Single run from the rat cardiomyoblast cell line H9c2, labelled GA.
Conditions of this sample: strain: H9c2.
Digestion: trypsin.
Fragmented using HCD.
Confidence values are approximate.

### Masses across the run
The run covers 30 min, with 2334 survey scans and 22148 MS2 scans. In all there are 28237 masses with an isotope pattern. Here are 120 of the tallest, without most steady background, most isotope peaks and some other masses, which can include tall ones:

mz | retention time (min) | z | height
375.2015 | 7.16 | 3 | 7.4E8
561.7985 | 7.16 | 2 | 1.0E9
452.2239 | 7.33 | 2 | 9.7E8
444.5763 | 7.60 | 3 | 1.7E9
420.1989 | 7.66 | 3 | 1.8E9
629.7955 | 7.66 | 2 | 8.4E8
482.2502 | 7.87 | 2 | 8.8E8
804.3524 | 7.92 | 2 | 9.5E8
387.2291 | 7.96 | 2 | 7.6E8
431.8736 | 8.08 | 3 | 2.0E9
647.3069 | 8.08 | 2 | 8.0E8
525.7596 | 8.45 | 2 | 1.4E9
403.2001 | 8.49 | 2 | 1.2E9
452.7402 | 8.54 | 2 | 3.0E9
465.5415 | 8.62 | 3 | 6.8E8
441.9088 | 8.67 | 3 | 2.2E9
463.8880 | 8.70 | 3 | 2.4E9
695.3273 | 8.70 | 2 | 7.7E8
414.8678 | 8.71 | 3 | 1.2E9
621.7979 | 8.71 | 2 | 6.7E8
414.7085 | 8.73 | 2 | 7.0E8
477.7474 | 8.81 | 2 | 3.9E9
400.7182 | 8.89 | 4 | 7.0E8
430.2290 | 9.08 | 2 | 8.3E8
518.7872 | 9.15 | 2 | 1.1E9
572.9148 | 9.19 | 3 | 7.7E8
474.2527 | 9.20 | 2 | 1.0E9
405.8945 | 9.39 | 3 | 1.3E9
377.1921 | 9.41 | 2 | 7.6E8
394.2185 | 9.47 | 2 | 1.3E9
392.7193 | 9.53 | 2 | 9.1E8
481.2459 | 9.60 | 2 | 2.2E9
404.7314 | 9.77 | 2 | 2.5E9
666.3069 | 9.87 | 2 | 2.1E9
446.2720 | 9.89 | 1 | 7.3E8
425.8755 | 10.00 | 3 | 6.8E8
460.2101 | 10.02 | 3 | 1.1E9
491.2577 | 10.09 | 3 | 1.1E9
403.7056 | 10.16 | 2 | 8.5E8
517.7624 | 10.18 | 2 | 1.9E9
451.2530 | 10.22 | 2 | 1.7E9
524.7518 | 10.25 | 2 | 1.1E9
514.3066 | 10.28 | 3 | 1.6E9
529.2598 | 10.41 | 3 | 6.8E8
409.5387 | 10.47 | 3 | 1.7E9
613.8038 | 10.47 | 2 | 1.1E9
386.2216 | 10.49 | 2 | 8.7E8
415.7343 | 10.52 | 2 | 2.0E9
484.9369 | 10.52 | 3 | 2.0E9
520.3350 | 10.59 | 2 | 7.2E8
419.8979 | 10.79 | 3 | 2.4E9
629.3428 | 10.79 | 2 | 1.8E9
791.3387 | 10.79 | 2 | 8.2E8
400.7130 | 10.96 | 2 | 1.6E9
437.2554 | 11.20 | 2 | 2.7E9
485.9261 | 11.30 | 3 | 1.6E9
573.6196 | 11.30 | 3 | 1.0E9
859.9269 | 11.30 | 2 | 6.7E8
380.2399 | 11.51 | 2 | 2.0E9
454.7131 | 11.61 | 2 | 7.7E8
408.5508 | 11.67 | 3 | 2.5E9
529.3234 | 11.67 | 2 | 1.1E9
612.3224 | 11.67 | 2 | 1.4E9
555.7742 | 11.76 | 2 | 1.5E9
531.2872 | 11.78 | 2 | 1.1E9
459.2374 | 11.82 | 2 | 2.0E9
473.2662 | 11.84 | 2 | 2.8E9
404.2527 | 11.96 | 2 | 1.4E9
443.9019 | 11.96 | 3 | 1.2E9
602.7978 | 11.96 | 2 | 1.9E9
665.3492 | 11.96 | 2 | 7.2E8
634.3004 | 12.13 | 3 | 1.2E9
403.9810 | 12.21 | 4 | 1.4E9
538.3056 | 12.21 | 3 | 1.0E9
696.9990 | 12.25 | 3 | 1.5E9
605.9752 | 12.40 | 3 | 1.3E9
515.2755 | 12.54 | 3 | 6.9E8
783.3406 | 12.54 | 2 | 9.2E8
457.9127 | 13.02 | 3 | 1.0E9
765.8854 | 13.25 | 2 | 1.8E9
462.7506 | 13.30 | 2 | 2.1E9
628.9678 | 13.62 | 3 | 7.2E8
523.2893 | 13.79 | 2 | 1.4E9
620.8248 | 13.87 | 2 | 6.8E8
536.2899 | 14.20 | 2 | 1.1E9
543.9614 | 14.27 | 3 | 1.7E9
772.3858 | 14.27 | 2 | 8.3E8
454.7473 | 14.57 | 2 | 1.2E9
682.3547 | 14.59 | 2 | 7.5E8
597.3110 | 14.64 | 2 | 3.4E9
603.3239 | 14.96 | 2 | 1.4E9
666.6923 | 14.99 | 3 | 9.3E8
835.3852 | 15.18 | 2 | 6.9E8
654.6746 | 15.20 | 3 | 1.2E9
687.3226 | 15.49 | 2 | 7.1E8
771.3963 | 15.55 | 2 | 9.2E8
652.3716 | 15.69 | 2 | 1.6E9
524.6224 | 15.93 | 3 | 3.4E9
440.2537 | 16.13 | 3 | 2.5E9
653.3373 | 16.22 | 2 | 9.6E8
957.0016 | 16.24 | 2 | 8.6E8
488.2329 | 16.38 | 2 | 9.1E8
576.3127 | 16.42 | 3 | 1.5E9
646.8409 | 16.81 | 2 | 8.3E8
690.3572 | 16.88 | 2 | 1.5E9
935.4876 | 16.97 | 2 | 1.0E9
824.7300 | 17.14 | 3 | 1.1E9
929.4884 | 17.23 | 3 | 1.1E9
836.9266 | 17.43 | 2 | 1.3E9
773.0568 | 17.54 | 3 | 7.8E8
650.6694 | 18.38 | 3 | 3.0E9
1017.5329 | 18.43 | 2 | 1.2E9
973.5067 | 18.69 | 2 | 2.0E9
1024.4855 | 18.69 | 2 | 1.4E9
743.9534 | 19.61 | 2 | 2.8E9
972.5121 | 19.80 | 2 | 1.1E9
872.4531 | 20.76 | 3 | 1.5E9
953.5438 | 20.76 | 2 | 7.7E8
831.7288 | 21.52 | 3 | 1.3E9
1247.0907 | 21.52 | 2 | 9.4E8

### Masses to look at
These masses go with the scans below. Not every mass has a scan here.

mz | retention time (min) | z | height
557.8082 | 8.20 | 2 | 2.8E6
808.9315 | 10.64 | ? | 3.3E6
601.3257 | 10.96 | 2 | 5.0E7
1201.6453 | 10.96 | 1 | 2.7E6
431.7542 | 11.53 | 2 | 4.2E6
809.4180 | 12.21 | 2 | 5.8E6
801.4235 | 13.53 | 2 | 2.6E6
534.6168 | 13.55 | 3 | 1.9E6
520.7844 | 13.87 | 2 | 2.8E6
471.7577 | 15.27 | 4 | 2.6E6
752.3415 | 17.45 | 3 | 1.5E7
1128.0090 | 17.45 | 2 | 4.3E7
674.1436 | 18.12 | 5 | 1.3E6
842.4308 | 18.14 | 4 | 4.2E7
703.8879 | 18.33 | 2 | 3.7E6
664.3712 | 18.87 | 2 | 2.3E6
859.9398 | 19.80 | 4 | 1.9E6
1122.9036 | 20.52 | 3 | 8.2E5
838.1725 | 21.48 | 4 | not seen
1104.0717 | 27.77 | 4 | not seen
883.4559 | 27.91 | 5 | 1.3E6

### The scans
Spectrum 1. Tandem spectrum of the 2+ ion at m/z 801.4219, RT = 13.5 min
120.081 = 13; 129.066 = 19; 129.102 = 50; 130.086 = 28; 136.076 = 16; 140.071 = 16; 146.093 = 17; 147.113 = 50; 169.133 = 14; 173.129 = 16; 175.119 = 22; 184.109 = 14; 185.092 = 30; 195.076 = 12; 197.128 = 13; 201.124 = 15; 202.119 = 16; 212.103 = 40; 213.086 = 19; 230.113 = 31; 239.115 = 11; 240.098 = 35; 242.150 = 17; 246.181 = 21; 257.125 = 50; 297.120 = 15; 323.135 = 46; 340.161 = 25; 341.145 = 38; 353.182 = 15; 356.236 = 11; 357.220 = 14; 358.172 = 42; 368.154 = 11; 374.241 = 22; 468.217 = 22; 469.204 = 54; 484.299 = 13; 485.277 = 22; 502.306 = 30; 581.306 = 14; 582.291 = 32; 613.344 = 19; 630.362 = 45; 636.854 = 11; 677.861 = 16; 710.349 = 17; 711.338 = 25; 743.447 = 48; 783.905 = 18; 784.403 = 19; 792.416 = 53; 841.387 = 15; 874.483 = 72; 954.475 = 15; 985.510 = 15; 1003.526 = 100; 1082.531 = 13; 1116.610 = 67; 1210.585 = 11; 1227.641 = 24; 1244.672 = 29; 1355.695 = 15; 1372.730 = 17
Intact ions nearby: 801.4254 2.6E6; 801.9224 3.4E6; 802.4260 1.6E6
Peaks accounted for: y1 = 147.113, y2 = 246.181, y3 = 374.241, y4 = 502.306, y5 = 630.362, y6 = 743.447, y7 = 874.483, y8 = 1003.526, y9 = 1116.610, y10 = 1244.672, y11 = 1372.730, b2 = 230.113, b3 = 358.172, y1-H2O = 129.102, y1-NH3 = 130.086, y4-NH3 = 485.277, y8-H2O = 985.510, y10-NH3 = 1227.641, y11-NH3 = 1355.695, y11-H2O^2+ = 677.861, b2-H2O = 212.103, b2-NH3 = 213.086, b3-H2O = 340.161, b3-NH3 = 341.145, b4-H2O = 468.217, b4-NH3 = 469.204, b5-H2O = 581.306, b5-NH3 = 582.291, b6-H2O = 710.349, b6-NH3 = 711.338, b7-H2O = 841.387, b8-H2O = 954.475, b9-H2O = 1082.531, b10-H2O = 1210.585, a2 = 202.119, prec-H2O^2+ = 792.416, int QL = 242.150, int QQ = 257.125
Peptide call: QTQQLEMLQQQVK (confidence 99%)

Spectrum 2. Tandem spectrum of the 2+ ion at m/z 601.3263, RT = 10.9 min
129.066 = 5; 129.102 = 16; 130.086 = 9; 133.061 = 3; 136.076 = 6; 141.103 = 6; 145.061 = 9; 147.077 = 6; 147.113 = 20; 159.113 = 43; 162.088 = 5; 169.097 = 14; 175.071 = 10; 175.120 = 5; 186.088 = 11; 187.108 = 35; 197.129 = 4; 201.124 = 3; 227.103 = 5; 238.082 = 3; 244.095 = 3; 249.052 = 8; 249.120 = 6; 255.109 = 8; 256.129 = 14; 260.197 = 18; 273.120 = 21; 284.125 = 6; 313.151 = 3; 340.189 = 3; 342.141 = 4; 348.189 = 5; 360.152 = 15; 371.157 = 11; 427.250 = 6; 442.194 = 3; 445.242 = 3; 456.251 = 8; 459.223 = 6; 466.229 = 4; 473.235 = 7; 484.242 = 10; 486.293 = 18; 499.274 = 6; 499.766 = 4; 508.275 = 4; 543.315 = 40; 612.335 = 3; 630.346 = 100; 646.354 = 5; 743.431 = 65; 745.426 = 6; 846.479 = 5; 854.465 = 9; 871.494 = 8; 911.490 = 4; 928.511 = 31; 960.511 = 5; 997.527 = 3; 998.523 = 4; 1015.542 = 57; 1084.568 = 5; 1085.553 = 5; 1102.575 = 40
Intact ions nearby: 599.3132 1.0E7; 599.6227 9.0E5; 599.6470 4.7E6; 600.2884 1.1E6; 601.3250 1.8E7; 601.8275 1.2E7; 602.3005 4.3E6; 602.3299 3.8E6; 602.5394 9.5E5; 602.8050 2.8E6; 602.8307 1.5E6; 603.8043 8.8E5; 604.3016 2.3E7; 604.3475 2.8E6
Peaks accounted for: y1 = 147.113, y2 = 260.197, y4 = 486.293, y5 = 543.315, y6 = 630.346, y7 = 743.431, y8 = 871.494, y9 = 928.511, y10 = 1015.542, y10^2+ = 508.275, y11 = 1102.575, b2 = 187.108, b5 = 459.223, y1-H2O = 129.102, y1-NH3 = 130.086, y6-H2O = 612.335, y8-NH3 = 854.465, y9-NH3 = 911.490, y9-NH3^2+ = 456.251, y10-H2O = 997.527, y10-NH3 = 998.523, y10-H2O^2+ = 499.274, y10-NH3^2+ = 499.766, y11-H2O = 1084.568, y11-NH3 = 1085.553, b2-H2O = 169.097, b3-H2O = 256.129, b4-H2O = 313.151, b5-NH3 = 442.194, a2 = 159.113, int SG = 145.061, int SS-CO = 147.077, int SS = 175.071, int GQ = 186.088, int IS = 201.124, int PE = 227.103, int SGQ-H2O = 255.109, int SGQ = 273.120, int GPE = 284.125, int PEI = 340.189, int SSGQ = 360.152, int SGPE = 371.157
Peptide call: VSSGQISGPEIK (confidence 99%)

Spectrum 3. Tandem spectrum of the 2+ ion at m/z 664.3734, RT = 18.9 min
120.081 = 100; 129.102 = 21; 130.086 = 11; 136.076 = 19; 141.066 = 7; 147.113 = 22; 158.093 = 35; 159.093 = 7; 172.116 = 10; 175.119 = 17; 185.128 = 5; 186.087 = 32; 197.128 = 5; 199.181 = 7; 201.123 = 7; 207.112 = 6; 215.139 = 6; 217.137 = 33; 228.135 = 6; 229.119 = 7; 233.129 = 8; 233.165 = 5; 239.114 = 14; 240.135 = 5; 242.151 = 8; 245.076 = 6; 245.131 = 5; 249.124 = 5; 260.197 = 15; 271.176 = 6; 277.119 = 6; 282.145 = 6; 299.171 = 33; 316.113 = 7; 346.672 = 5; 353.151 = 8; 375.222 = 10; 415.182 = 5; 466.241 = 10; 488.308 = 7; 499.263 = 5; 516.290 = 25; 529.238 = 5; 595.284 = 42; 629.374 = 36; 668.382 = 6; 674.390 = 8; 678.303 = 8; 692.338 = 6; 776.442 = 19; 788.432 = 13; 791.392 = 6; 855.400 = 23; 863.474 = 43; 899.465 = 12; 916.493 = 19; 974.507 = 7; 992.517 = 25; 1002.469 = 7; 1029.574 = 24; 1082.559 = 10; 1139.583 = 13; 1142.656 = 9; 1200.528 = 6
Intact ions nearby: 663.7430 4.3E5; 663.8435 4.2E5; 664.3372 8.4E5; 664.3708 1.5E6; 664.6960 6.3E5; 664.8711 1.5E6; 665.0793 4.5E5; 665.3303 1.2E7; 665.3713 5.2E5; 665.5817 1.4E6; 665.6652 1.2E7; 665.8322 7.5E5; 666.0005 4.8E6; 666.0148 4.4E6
Peaks accounted for: y1 = 147.113, y2 = 260.197, y3 = 375.222, y4 = 488.308, y5 = 674.390, y6 = 788.432, y7 = 916.493, y8 = 1029.574, y9 = 1142.656, b2 = 186.087, b3 = 299.171, y1-H2O = 129.102, y1-NH3 = 130.086, y7-NH3 = 899.465, b3-NH3 = 282.145, a2 = 158.093, a3 = 271.176, int NWLD = 529.238, immonium W = 159.093
Peptide call: NALLQNWLDIK (confidence 99%)
Probable second peptide in the scan: THNLEPYFESFINNLR, 3+, precursor 665.33. Ions: y1 = 175.119, b2 = 239.114, b4 = 466.241, y4 = 516.290, b5 = 595.284, y5 = 629.374, b6 = 692.338, y6 = 776.442, b7 = 855.400, y7 = 863.474, y8 = 992.517, b8 = 1002.469, y9 = 1139.583

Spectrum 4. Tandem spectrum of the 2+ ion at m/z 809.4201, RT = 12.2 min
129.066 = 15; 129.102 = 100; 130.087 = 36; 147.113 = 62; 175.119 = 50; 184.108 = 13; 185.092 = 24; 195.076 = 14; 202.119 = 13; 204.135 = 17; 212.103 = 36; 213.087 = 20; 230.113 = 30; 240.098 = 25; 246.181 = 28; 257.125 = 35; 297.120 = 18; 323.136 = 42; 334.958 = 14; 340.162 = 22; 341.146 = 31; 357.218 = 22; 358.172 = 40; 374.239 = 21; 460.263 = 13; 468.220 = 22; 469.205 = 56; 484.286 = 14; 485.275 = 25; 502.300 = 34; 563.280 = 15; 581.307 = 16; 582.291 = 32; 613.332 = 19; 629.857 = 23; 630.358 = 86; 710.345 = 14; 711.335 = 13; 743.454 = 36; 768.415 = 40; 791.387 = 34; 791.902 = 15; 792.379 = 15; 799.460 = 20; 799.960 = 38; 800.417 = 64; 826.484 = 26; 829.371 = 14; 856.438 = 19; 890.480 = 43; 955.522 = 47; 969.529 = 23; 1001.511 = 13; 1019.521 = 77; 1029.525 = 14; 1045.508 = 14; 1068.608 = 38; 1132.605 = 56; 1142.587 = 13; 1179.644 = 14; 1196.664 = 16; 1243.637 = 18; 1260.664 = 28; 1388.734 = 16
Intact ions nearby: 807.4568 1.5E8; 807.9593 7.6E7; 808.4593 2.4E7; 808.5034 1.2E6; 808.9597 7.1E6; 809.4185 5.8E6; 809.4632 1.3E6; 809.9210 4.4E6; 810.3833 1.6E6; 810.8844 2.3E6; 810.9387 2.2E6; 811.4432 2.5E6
Compared with scan 1, this peptide measures about 16.00 Da heavier. The peaks in common include that scan's b2, b3, y1, y2, y3, y4 and y5. Moved by the same mass: that scan's y7 to 890.480, y8 to 1019.521, y9 to 1132.605, y10 to 1260.664, y11 to 1388.734.
Peaks accounted for: y1 = 147.113, y2 = 246.181, y3 = 374.239, y4 = 502.300, y5 = 630.358, y7 = 890.480, y8 = 1019.521, y9 = 1132.605, y10 = 1260.664, y11 = 1388.734, b2 = 230.113, b3 = 358.172, y1-H2O = 129.102, y1-NH3 = 130.087, y3-NH3 = 357.218, y4-H2O = 484.286, y4-NH3 = 485.275, y5-NH3 = 613.332, y7-CH4SO = 826.484, y8-CH4SO = 955.522, y8-H2O = 1001.511, y9-CH4SO = 1068.608, y10-CH4SO = 1196.664, y10-NH3 = 1243.637, b2-H2O = 212.103, b2-NH3 = 213.087, b3-H2O = 340.162, b3-NH3 = 341.146, b4-H2O = 468.220, b4-NH3 = 469.205, b5-H2O = 581.307, b5-NH3 = 582.291, b6-H2O = 710.345, b6-NH3 = 711.335, a2 = 202.119, prec-H2O^2+ = 800.417, int QQ = 257.125
Peptide call: QTQQLEM[+15.9949]LQQQVK (confidence 99%)

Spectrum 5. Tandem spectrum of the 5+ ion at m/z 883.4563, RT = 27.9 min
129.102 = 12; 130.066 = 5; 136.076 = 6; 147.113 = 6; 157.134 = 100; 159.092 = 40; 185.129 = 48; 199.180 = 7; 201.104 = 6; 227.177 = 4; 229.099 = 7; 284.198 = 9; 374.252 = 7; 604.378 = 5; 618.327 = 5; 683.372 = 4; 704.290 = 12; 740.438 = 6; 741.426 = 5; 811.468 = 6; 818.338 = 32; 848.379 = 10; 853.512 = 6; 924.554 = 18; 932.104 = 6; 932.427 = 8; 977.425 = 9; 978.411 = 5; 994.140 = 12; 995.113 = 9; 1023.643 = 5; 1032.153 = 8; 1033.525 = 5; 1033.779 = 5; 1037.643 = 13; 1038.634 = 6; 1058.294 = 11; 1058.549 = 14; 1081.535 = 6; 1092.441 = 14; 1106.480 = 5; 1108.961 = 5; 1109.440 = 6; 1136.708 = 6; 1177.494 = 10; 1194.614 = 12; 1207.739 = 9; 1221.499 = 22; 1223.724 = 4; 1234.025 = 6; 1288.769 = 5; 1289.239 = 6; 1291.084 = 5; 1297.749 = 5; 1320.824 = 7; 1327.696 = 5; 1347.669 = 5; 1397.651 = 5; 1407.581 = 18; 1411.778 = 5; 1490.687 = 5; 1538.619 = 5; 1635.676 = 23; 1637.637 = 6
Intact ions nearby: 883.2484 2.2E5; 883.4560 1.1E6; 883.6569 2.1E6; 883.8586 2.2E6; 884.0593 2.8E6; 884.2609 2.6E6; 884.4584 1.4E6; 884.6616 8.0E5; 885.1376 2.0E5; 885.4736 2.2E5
Peaks accounted for: y1 = 147.113, y3 = 374.252, y5 = 618.327, y7 = 848.379, y8 = 977.425, y9 = 1092.441, y10 = 1221.499, y11 = 1407.581, y11^2+ = 704.290, y12 = 1538.619, y13 = 1635.676, y13^2+ = 818.338, y18^2+ = 1108.961, y19^2+ = 1177.494, y20^2+ = 1234.025, y23^2+ = 1397.651, y23^3+ = 932.104, y24^2+ = 1490.687, y24^3+ = 994.140, b2 = 185.129, b3 = 284.198, b7 = 683.372, b8 = 811.468, b9 = 924.554, b10 = 1037.643, b12 = 1207.739, b12^2+ = 604.378, b13 = 1320.824, y1-H2O = 129.102, a2 = 157.134, int LI-CO = 199.180, int LI = 227.177, immonium Y = 136.076, immonium W = 159.092
Peptide call: AIVDGNLKLILGLIWTLILHYSISMPMWEDEDDEDARK (confidence 99%)

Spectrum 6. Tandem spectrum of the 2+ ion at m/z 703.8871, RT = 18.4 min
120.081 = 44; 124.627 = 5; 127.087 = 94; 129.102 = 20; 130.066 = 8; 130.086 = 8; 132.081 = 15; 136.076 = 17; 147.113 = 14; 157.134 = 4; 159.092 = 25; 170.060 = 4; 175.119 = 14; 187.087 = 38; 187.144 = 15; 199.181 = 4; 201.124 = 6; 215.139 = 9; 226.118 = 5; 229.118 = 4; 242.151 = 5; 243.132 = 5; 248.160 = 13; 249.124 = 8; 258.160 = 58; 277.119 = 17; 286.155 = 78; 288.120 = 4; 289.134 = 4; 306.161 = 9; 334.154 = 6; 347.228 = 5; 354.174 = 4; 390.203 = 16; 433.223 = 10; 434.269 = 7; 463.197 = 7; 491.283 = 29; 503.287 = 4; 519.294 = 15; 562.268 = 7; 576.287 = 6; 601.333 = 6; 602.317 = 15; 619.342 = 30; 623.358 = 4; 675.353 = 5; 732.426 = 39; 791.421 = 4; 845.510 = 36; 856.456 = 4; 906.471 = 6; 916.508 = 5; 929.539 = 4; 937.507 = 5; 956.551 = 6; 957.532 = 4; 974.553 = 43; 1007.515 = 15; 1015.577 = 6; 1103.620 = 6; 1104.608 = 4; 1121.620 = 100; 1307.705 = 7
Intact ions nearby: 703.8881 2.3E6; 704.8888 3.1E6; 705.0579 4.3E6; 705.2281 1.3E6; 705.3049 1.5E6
Peaks accounted for: y1 = 147.113, y2 = 248.160, y3 = 347.228, y5 = 491.283, y6 = 619.342, y7 = 732.426, y8 = 845.510, y9 = 974.553, y10 = 1121.620, y11 = 1307.705, b2 = 286.155, b3 = 433.223, b4 = 562.268, b5 = 675.353, y1-H2O = 129.102, y1-NH3 = 130.086, y6-H2O = 601.333, y6-NH3 = 602.317, y9-H2O = 956.551, y9-NH3 = 957.532, y10-H2O = 1103.620, a2 = 258.160, int VT = 201.124, int EL-CO = 215.139, int IQ = 242.151, int EL = 243.132, int FE-CO = 249.124, int FE = 277.119, int WF-CO = 306.161, int WF = 334.154, int FEL = 390.203, int WFE = 463.197, int FELI = 503.287, int WFEL = 576.287, immonium F = 120.081, immonium W = 159.092
Peptide call: VWFELIQGSVTK (confidence 99%)

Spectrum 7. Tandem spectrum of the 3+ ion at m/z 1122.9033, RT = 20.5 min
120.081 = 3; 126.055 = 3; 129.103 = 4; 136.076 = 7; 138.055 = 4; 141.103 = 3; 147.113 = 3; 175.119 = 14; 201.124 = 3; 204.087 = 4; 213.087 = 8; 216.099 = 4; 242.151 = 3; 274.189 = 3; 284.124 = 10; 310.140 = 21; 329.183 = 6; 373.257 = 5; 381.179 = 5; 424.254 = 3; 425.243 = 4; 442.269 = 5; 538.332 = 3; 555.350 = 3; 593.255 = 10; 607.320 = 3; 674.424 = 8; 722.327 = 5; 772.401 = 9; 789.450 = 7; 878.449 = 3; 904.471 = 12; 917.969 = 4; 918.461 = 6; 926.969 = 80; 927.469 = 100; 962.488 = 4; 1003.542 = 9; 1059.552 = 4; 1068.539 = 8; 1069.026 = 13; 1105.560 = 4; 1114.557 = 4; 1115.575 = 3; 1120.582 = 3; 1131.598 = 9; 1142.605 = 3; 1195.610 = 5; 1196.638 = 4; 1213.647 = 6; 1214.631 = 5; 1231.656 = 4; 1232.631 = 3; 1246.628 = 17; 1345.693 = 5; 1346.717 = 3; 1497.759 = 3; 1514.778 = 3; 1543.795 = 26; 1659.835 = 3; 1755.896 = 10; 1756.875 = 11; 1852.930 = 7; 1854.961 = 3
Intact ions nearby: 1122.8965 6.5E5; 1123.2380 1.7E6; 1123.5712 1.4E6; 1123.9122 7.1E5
Peaks accounted for: y1 = 175.119, y2 = 274.189, y3 = 373.257, y6 = 674.424, y7 = 789.450, y8 = 904.471, y9 = 1003.542, y10 = 1131.598, y11 = 1246.628, y12 = 1345.693, y14 = 1543.795, y14^2+ = 772.401, y16 = 1755.896, y16^2+ = 878.449, y17 = 1852.930, y17^2+ = 926.969, y18^2+ = 962.488, y20^2+ = 1068.539, b2 = 216.099, b3 = 329.183, b4 = 442.269, b5 = 555.350, b10 = 1059.552, b12 = 1231.656, b15 = 1514.778, y10-NH3 = 1114.557, y17-H2O^2+ = 917.969, y17-NH3^2+ = 918.461, b4-H2O = 424.254, b4-NH3 = 425.243, b5-NH3 = 538.332, b11-H2O = 1142.605, b12-H2O = 1213.647, b12-NH3 = 1214.631, b15-NH3 = 1497.759, int SL = 201.124, int PD = 213.087, int APD = 284.124, int PPD = 310.140, int PDAP = 381.179, int PDAPPD = 593.255, y17^2+ iso1 = 927.469
Peptide call: QSLILSTSQTTAPDAPPDPTVDQVDDTSIVVR (confidence 99%)

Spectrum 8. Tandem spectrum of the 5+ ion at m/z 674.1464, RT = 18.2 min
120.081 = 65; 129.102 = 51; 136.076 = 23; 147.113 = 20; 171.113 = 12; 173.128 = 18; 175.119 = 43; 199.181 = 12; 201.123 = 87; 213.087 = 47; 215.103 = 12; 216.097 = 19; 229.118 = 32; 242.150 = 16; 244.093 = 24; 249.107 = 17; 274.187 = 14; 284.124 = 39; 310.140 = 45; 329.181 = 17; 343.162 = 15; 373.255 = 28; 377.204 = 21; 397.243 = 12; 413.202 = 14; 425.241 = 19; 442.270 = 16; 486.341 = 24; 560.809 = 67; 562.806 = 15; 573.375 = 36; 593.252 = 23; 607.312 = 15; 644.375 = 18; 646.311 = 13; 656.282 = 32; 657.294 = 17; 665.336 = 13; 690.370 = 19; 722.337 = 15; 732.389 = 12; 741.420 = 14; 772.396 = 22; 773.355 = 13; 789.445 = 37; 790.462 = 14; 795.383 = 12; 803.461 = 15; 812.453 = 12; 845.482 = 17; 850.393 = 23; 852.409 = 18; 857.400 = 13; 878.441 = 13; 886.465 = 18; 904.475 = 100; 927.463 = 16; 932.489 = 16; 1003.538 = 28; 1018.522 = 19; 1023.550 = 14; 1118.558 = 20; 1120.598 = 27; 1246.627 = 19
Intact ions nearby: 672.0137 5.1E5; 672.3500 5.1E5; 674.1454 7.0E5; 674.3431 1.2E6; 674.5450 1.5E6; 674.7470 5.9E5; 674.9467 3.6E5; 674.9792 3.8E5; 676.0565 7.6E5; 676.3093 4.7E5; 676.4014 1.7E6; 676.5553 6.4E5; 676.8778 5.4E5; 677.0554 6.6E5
The same neutral mass as scan 7, in a different charge state, but 2 min earlier. Shared peaks include scan 7's y2, y3, y7, y8, y9, y11, y14^2+ and y16^2+.
Peaks accounted for: y1 = 175.119, y2 = 274.187, y3 = 373.255, y4 = 486.341, y5 = 573.375, y7 = 789.445, y8 = 904.475, y9 = 1003.538, y11 = 1246.627, y14^2+ = 772.396, y16^2+ = 878.441, b2 = 216.097, b3 = 329.181, b4 = 442.270, y8-H2O = 886.465, b4-NH3 = 425.241, b8-H2O = 812.453, int APD = 284.124, int PPD = 310.140, int VDQ = 343.162, int DPTV = 413.202, int PDAPPD = 593.252, int PPDPTV = 607.312
Peptide call: QSLILSTSQTTAPDAPPDPTVDQVDDTSIVVR (confidence 90%)

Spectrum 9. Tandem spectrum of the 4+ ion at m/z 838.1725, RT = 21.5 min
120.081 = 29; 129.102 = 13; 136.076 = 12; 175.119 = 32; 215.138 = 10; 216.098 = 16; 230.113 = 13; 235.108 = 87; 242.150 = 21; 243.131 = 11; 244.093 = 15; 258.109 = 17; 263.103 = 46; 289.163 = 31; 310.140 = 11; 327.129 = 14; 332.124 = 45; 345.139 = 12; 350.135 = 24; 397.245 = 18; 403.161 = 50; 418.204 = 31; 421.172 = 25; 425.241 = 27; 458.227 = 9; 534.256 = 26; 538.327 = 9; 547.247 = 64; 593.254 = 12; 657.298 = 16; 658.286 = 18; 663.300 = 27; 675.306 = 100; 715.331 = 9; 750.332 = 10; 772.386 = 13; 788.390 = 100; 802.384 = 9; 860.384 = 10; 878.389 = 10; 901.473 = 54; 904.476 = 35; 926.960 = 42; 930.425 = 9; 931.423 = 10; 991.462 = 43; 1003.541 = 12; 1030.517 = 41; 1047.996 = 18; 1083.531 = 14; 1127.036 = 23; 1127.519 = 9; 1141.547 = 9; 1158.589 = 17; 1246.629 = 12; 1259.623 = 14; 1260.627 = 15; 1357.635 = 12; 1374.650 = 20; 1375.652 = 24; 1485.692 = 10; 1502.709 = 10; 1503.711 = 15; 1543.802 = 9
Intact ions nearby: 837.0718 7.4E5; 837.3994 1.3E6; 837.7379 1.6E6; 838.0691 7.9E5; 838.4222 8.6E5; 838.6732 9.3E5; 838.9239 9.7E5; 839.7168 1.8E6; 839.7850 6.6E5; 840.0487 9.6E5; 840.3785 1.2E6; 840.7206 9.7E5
Compared with scan 7, this peptide measures about 17.03 Da lighter. Recurring here: scan 7's y1, y8, y9, y11, y14 and y17^2+. Shifted by that mass: scan 7's b4 to 425.241, b5 to 538.327.
Peaks accounted for: y1 = 175.119, y8 = 904.476, y9 = 1003.541, y11 = 1246.629, y14 = 1543.802, y17^2+ = 926.960, b4 = 425.241, b5 = 538.327, a4 = 397.245
Peptide call: [-17.0265]-QSLILSTSQTTAPDAPPDPTVDQVDDTSIVVR (confidence 90%)

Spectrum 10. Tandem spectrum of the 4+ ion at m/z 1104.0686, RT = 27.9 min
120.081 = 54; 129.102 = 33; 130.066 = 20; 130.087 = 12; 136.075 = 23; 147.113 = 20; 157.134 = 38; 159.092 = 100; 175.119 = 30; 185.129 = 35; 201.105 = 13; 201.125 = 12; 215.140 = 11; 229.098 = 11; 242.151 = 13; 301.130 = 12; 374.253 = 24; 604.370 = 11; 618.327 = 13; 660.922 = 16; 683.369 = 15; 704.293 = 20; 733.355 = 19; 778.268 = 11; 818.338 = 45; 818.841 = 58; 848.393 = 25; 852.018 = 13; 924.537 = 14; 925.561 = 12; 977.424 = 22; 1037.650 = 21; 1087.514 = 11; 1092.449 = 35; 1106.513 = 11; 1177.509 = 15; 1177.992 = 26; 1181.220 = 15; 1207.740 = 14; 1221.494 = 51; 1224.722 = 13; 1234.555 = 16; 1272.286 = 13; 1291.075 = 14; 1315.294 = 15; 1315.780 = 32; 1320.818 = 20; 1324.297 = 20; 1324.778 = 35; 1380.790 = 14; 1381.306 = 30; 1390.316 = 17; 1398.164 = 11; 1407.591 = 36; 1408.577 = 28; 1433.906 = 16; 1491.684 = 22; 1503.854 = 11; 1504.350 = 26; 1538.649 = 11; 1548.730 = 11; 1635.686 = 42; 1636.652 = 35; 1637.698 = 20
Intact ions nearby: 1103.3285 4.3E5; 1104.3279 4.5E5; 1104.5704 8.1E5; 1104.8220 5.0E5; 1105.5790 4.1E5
Same neutral mass as scan 5, at another charge and at about the same time. Recurring here: that scan's y8, y9, y10, y11, y11^2+, y13, y13^2+ and y19^2+.
Peaks accounted for: y1 = 147.113, y3 = 374.253, y5 = 618.327, y6 = 733.355, y7 = 848.393, y8 = 977.424, y9 = 1092.449, y10 = 1221.494, y11 = 1407.591, y11^2+ = 704.293, y13 = 1635.686, y13^2+ = 818.338, y19^2+ = 1177.509, b2 = 185.129, b7 = 683.369, b9 = 924.537, b10 = 1037.650, b12 = 1207.740, b12^2+ = 604.370, b13 = 1320.818, b13^2+ = 660.922, b14 = 1433.906, b24^2+ = 1324.297, b27^2+ = 1503.854, y1-H2O = 129.102, y1-NH3 = 130.087, b16-H2O^2+ = 852.018, b23-NH3^2+ = 1272.286, b24-H2O^2+ = 1315.294, b24-NH3^2+ = 1315.780, b25-H2O^2+ = 1380.790, b25-NH3^2+ = 1381.306, a2 = 157.134, int SI = 201.125, int TL = 215.140, int HY = 301.130, immonium Y = 136.075, immonium W = 159.092, y13^2+ iso1 = 818.841, b27^2+ iso1 = 1504.350
Peptide call: AIVDGNLKLILGLIWTLILHYSISMPMWEDEDDEDARK (confidence 90%)

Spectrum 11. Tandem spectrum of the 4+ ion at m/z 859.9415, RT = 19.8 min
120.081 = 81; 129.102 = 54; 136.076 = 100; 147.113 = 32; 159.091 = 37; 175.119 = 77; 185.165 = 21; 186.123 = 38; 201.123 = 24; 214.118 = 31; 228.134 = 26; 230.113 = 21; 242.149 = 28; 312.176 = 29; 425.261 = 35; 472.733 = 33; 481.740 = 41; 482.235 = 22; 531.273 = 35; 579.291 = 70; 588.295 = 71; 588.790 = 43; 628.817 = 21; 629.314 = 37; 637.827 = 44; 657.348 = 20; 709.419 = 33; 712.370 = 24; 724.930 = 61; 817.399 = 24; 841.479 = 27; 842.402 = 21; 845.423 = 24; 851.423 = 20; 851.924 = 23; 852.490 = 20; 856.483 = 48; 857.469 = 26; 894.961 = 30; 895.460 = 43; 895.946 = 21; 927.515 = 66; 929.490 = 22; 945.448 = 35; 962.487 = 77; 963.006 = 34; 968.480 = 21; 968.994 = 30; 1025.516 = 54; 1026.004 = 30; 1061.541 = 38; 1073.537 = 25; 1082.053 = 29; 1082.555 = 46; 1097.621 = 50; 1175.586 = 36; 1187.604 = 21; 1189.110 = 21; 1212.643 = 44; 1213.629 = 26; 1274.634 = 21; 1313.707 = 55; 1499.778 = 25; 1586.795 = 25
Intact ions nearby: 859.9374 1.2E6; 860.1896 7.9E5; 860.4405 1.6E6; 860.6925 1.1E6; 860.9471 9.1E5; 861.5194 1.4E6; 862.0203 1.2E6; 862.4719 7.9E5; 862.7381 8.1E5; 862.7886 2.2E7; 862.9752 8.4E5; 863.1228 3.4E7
Peaks accounted for: y1 = 175.119, y2 = 312.176, y3 = 425.261, y6 = 709.419, y7 = 856.483, y8 = 927.515, y10 = 1097.621, y11 = 1212.643, y12 = 1313.707, y12^2+ = 657.348, y13 = 1499.778, y14 = 1586.795, y16^2+ = 894.961, y17^2+ = 968.480, y18^2+ = 1025.516, y19^2+ = 1082.053, b2 = 230.113, b8 = 962.487, b8^2+ = 481.740, b9 = 1061.541, b9^2+ = 531.273, b10 = 1175.586, b10^2+ = 588.295, b11 = 1274.634, b11^2+ = 637.827, y19-NH3^2+ = 1073.537, b7-NH3 = 817.399, b8-NH3 = 945.448, b8-H2O^2+ = 472.733, b10-H2O^2+ = 579.291, b11-H2O^2+ = 628.817, b11-NH3^2+ = 629.314, int VN-CO = 186.123, int VN = 214.118, int QV = 228.134, int GLA = 242.149, immonium F = 120.081, immonium Y = 136.076, immonium W = 159.091, y16^2+ iso1 = 895.460, y19^2+ iso1 = 1082.555
Peptide call: QTTRPYSQVNVLNFTTSWTDGLAFNAVLHR (confidence 99%)

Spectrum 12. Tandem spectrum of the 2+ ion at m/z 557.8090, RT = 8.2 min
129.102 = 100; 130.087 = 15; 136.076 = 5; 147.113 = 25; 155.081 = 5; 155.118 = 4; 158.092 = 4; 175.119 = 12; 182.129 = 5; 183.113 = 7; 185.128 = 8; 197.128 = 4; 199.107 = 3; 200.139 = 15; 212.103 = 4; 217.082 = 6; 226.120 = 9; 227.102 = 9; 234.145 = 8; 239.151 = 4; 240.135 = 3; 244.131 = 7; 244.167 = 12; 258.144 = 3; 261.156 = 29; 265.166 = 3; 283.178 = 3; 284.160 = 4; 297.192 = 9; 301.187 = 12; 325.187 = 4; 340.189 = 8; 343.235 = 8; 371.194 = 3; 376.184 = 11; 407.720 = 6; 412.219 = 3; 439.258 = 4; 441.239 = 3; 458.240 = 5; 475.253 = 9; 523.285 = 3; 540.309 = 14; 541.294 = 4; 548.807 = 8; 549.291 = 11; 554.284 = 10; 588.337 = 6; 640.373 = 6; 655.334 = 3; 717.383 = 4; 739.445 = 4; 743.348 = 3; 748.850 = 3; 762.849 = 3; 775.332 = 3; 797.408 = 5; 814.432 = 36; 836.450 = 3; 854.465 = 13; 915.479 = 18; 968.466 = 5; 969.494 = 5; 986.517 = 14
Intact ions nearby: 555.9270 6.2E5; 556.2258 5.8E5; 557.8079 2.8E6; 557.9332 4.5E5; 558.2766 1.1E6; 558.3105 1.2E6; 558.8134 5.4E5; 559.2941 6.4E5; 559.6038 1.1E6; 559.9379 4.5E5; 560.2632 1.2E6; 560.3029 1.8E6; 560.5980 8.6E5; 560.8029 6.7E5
Peaks accounted for: y1 = 147.113, y2 = 261.156, y3 = 376.184, y4 = 475.253, y5 = 588.337, y6 = 717.383, y7 = 814.432, y7^2+ = 407.720, y8 = 915.479, y8^2+ = 458.240, y9 = 986.517, b2 = 200.139, b3 = 301.187, b6 = 640.373, b8 = 854.465, y1-H2O = 129.102, y1-NH3 = 130.087, y2-NH3 = 244.131, y7-NH3 = 797.408, y9-NH3 = 969.494, b2-H2O = 182.129, b2-NH3 = 183.113, b3-H2O = 283.178, b3-NH3 = 284.160, b8-H2O = 836.450, prec-H2O^2+ = 548.807, prec-NH3^2+ = 549.291, int TP = 199.107, int PE = 227.102, int PEI = 340.189, int PEIV = 439.258, int PEIVD = 554.284
Peptide call: KATPEIVDNK (confidence 99%)

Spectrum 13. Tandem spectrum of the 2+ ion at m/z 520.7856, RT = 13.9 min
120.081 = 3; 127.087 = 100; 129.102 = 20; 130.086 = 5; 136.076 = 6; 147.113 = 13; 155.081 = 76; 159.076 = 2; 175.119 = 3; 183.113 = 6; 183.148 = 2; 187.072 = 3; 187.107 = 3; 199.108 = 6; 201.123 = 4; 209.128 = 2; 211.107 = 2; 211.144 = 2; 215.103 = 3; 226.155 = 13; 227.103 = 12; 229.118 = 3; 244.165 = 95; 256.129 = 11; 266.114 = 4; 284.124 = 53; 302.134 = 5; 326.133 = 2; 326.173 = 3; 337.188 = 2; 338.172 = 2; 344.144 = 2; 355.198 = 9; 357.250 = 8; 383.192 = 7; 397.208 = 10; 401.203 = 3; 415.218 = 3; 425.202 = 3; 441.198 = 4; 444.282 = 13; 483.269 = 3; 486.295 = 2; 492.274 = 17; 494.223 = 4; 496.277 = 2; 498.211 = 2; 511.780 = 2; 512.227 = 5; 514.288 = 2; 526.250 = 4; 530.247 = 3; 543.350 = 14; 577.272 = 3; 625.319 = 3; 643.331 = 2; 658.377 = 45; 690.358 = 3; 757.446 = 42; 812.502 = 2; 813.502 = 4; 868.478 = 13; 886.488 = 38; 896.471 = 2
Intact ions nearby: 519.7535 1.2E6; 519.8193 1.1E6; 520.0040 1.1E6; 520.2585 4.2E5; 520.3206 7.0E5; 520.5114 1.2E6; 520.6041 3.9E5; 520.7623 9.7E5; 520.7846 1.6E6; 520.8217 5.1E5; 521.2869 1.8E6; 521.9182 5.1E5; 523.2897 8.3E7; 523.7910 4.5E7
Peaks accounted for: y1 = 147.113, y2 = 244.165, y3 = 357.250, y4 = 444.282, y5 = 543.350, y6 = 658.377, y7 = 757.446, y8 = 886.488, y9^2+ = 492.274, b2 = 155.081, b3 = 284.124, b4 = 383.192, y1-H2O = 129.102, y1-NH3 = 130.086, y2-H2O = 226.155, y8-H2O = 868.478, y9-H2O^2+ = 483.269, b3-H2O = 266.114, a2 = 127.087, a3 = 256.129, a4 = 355.198, prec-H2O^2+ = 511.780, int SL-H2O = 183.113, int LP-CO = 183.148, int VS = 187.107, int PE-CO = 199.108, int SL = 201.123, int EV-H2O = 211.107, int LP = 211.144, int VD = 215.103, int PE = 227.103, int EV = 229.118, int DVS = 302.134, int EVD-H2O = 326.133, int PEV = 326.173, int EVD = 344.144, int VDVS = 401.203, int DVSL = 415.218, int PEVD = 441.198
Peptide call: GPEVDVSLPK (confidence 99%)

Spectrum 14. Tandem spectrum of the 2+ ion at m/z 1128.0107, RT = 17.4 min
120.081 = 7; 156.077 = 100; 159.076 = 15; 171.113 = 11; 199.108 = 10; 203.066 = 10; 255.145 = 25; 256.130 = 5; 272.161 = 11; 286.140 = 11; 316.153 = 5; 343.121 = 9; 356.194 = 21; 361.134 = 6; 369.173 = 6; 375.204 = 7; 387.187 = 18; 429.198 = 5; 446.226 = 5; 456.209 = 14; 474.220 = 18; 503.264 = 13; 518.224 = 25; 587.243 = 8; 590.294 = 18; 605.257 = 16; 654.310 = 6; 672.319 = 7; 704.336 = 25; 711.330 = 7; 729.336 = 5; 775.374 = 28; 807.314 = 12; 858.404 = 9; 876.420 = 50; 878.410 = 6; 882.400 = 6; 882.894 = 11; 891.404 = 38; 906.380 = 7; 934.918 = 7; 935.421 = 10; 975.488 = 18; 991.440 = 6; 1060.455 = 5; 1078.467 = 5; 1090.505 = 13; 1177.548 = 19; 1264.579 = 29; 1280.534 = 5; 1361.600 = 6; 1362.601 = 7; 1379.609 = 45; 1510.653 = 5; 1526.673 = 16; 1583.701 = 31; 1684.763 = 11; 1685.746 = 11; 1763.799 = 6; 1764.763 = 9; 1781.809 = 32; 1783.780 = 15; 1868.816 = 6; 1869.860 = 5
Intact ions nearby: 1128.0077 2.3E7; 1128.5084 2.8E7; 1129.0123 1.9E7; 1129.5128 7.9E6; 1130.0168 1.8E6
Peaks accounted for: y1 = 156.077, y2 = 255.145, y3 = 356.194, y4 = 503.264, y5 = 590.294, y6 = 704.336, y7 = 775.374, y9 = 975.488, y10 = 1090.505, y11 = 1177.548, y12 = 1264.579, y14 = 1526.673, y15 = 1583.701, y17 = 1781.809, y17^2+ = 891.404, y18 = 1868.816, y18^2+ = 934.918, b2 = 159.076, b3 = 272.161, b4 = 387.187, b5 = 474.220, b7 = 672.319, b8 = 729.336, b10 = 991.440, b11 = 1078.467, b13 = 1280.534, b14 = 1379.609, y17-H2O = 1763.799, y17-NH3 = 1764.763, y17-H2O^2+ = 882.400, y17-NH3^2+ = 882.894, b4-H2O = 369.173, b5-H2O = 456.209, b7-H2O = 654.310, b8-H2O = 711.330, b9-H2O = 858.404, b11-H2O = 1060.455, a5 = 446.226, int GL = 171.113, int PT = 199.108, int DS = 203.066, int PTG = 256.130, int GLD = 286.140, int LDS = 316.153, int PTGFD = 518.224, int PTGFDS = 605.257, immonium F = 120.081, y18^2+ iso1 = 935.421
Peptide call: TGLDSPTGFDSSDVTANSFTVH (confidence 99%)

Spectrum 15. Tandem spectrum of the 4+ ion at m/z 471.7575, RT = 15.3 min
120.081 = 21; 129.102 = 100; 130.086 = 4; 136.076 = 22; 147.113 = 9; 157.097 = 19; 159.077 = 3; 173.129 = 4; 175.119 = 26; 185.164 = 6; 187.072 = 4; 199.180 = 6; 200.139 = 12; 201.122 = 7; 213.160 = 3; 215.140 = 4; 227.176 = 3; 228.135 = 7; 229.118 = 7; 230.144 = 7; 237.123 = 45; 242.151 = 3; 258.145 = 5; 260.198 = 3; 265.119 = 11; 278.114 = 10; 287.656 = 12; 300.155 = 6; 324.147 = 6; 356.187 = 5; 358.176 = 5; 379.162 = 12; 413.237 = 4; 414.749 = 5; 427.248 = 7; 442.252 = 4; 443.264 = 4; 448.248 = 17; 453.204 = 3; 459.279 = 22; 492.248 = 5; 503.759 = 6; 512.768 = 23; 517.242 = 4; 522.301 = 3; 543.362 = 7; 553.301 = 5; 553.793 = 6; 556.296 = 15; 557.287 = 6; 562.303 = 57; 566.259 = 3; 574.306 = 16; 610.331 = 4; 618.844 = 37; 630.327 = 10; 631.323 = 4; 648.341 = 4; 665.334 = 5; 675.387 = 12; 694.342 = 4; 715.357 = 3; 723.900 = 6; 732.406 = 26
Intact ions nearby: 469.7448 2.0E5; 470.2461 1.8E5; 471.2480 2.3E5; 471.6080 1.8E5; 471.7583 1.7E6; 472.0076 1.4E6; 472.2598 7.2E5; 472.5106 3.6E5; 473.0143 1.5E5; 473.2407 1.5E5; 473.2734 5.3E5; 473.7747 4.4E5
Peaks accounted for: y1 = 175.119, y3 = 459.279, y3^2+ = 230.144, y4 = 574.306, y4^2+ = 287.656, y5^2+ = 356.187, y7^2+ = 448.248, y8^2+ = 512.768, y9^2+ = 562.303, y10^2+ = 618.844, y11^2+ = 675.387, y12^2+ = 732.406, b2 = 157.097, b3 = 258.145, b6 = 648.341, y3-NH3 = 442.252, y4-H2O = 556.296, y5-NH3 = 694.342, y8-H2O^2+ = 503.759, y9-H2O^2+ = 553.301, y9-NH3^2+ = 553.793, y10-NH3^2+ = 610.331, y12-NH3^2+ = 723.900, b5-H2O = 517.242, b6-H2O = 630.327, a2 = 129.102, int VT-CO = 173.129, int IV-CO = 185.164, int II-CO = 199.180, int NI-CO = 200.139, int VT = 201.122, int IV = 213.160, int II = 227.176, int NI = 228.135, int VE = 229.118, int TY-CO = 237.123, int TY = 265.119, int YN = 278.114, int VEA = 300.155, int TYN = 379.162, int IVEA = 413.237, int TYNI = 492.248, immonium Y = 136.076
Peptide call: GVTYNIIVEALHN[+0.9840]QRR (confidence 98%)

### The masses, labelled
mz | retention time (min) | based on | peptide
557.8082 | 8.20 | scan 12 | KATPEIVDNK
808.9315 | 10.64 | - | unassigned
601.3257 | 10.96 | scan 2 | VSSGQISGPEIK
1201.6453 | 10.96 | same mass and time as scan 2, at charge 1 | VSSGQISGPEIK
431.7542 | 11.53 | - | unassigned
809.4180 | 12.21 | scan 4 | QTQQLEM[+15.9949]LQQQVK
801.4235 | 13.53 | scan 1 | QTQQLEMLQQQVK
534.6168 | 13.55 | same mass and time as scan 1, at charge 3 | QTQQLEMLQQQVK
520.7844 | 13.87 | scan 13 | GPEVDVSLPK
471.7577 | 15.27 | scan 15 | GVTYNIIVEALHN[+0.9840]QRR
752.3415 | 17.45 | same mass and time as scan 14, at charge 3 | TGLDSPTGFDSSDVTANSFTVH
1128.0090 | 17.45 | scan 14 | TGLDSPTGFDSSDVTANSFTVH
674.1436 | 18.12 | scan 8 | QSLILSTSQTTAPDAPPDPTVDQVDDTSIVVR
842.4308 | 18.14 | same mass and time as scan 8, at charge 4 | QSLILSTSQTTAPDAPPDPTVDQVDDTSIVVR
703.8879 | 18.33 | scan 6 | VWFELIQGSVTK
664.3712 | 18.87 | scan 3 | NALLQNWLDIK
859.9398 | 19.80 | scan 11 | QTTRPYSQVNVLNFTTSWTDGLAFNAVLHR
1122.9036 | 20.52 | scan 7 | QSLILSTSQTTAPDAPPDPTVDQVDDTSIVVR
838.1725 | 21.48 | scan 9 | [-17.0265]-QSLILSTSQTTAPDAPPDPTVDQVDDTSIVVR
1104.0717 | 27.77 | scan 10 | AIVDGNLKLILGLIWTLILHYSISMPMWEDEDDEDARK
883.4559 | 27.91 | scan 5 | AIVDGNLKLILGLIWTLILHYSISMPMWEDEDDEDARK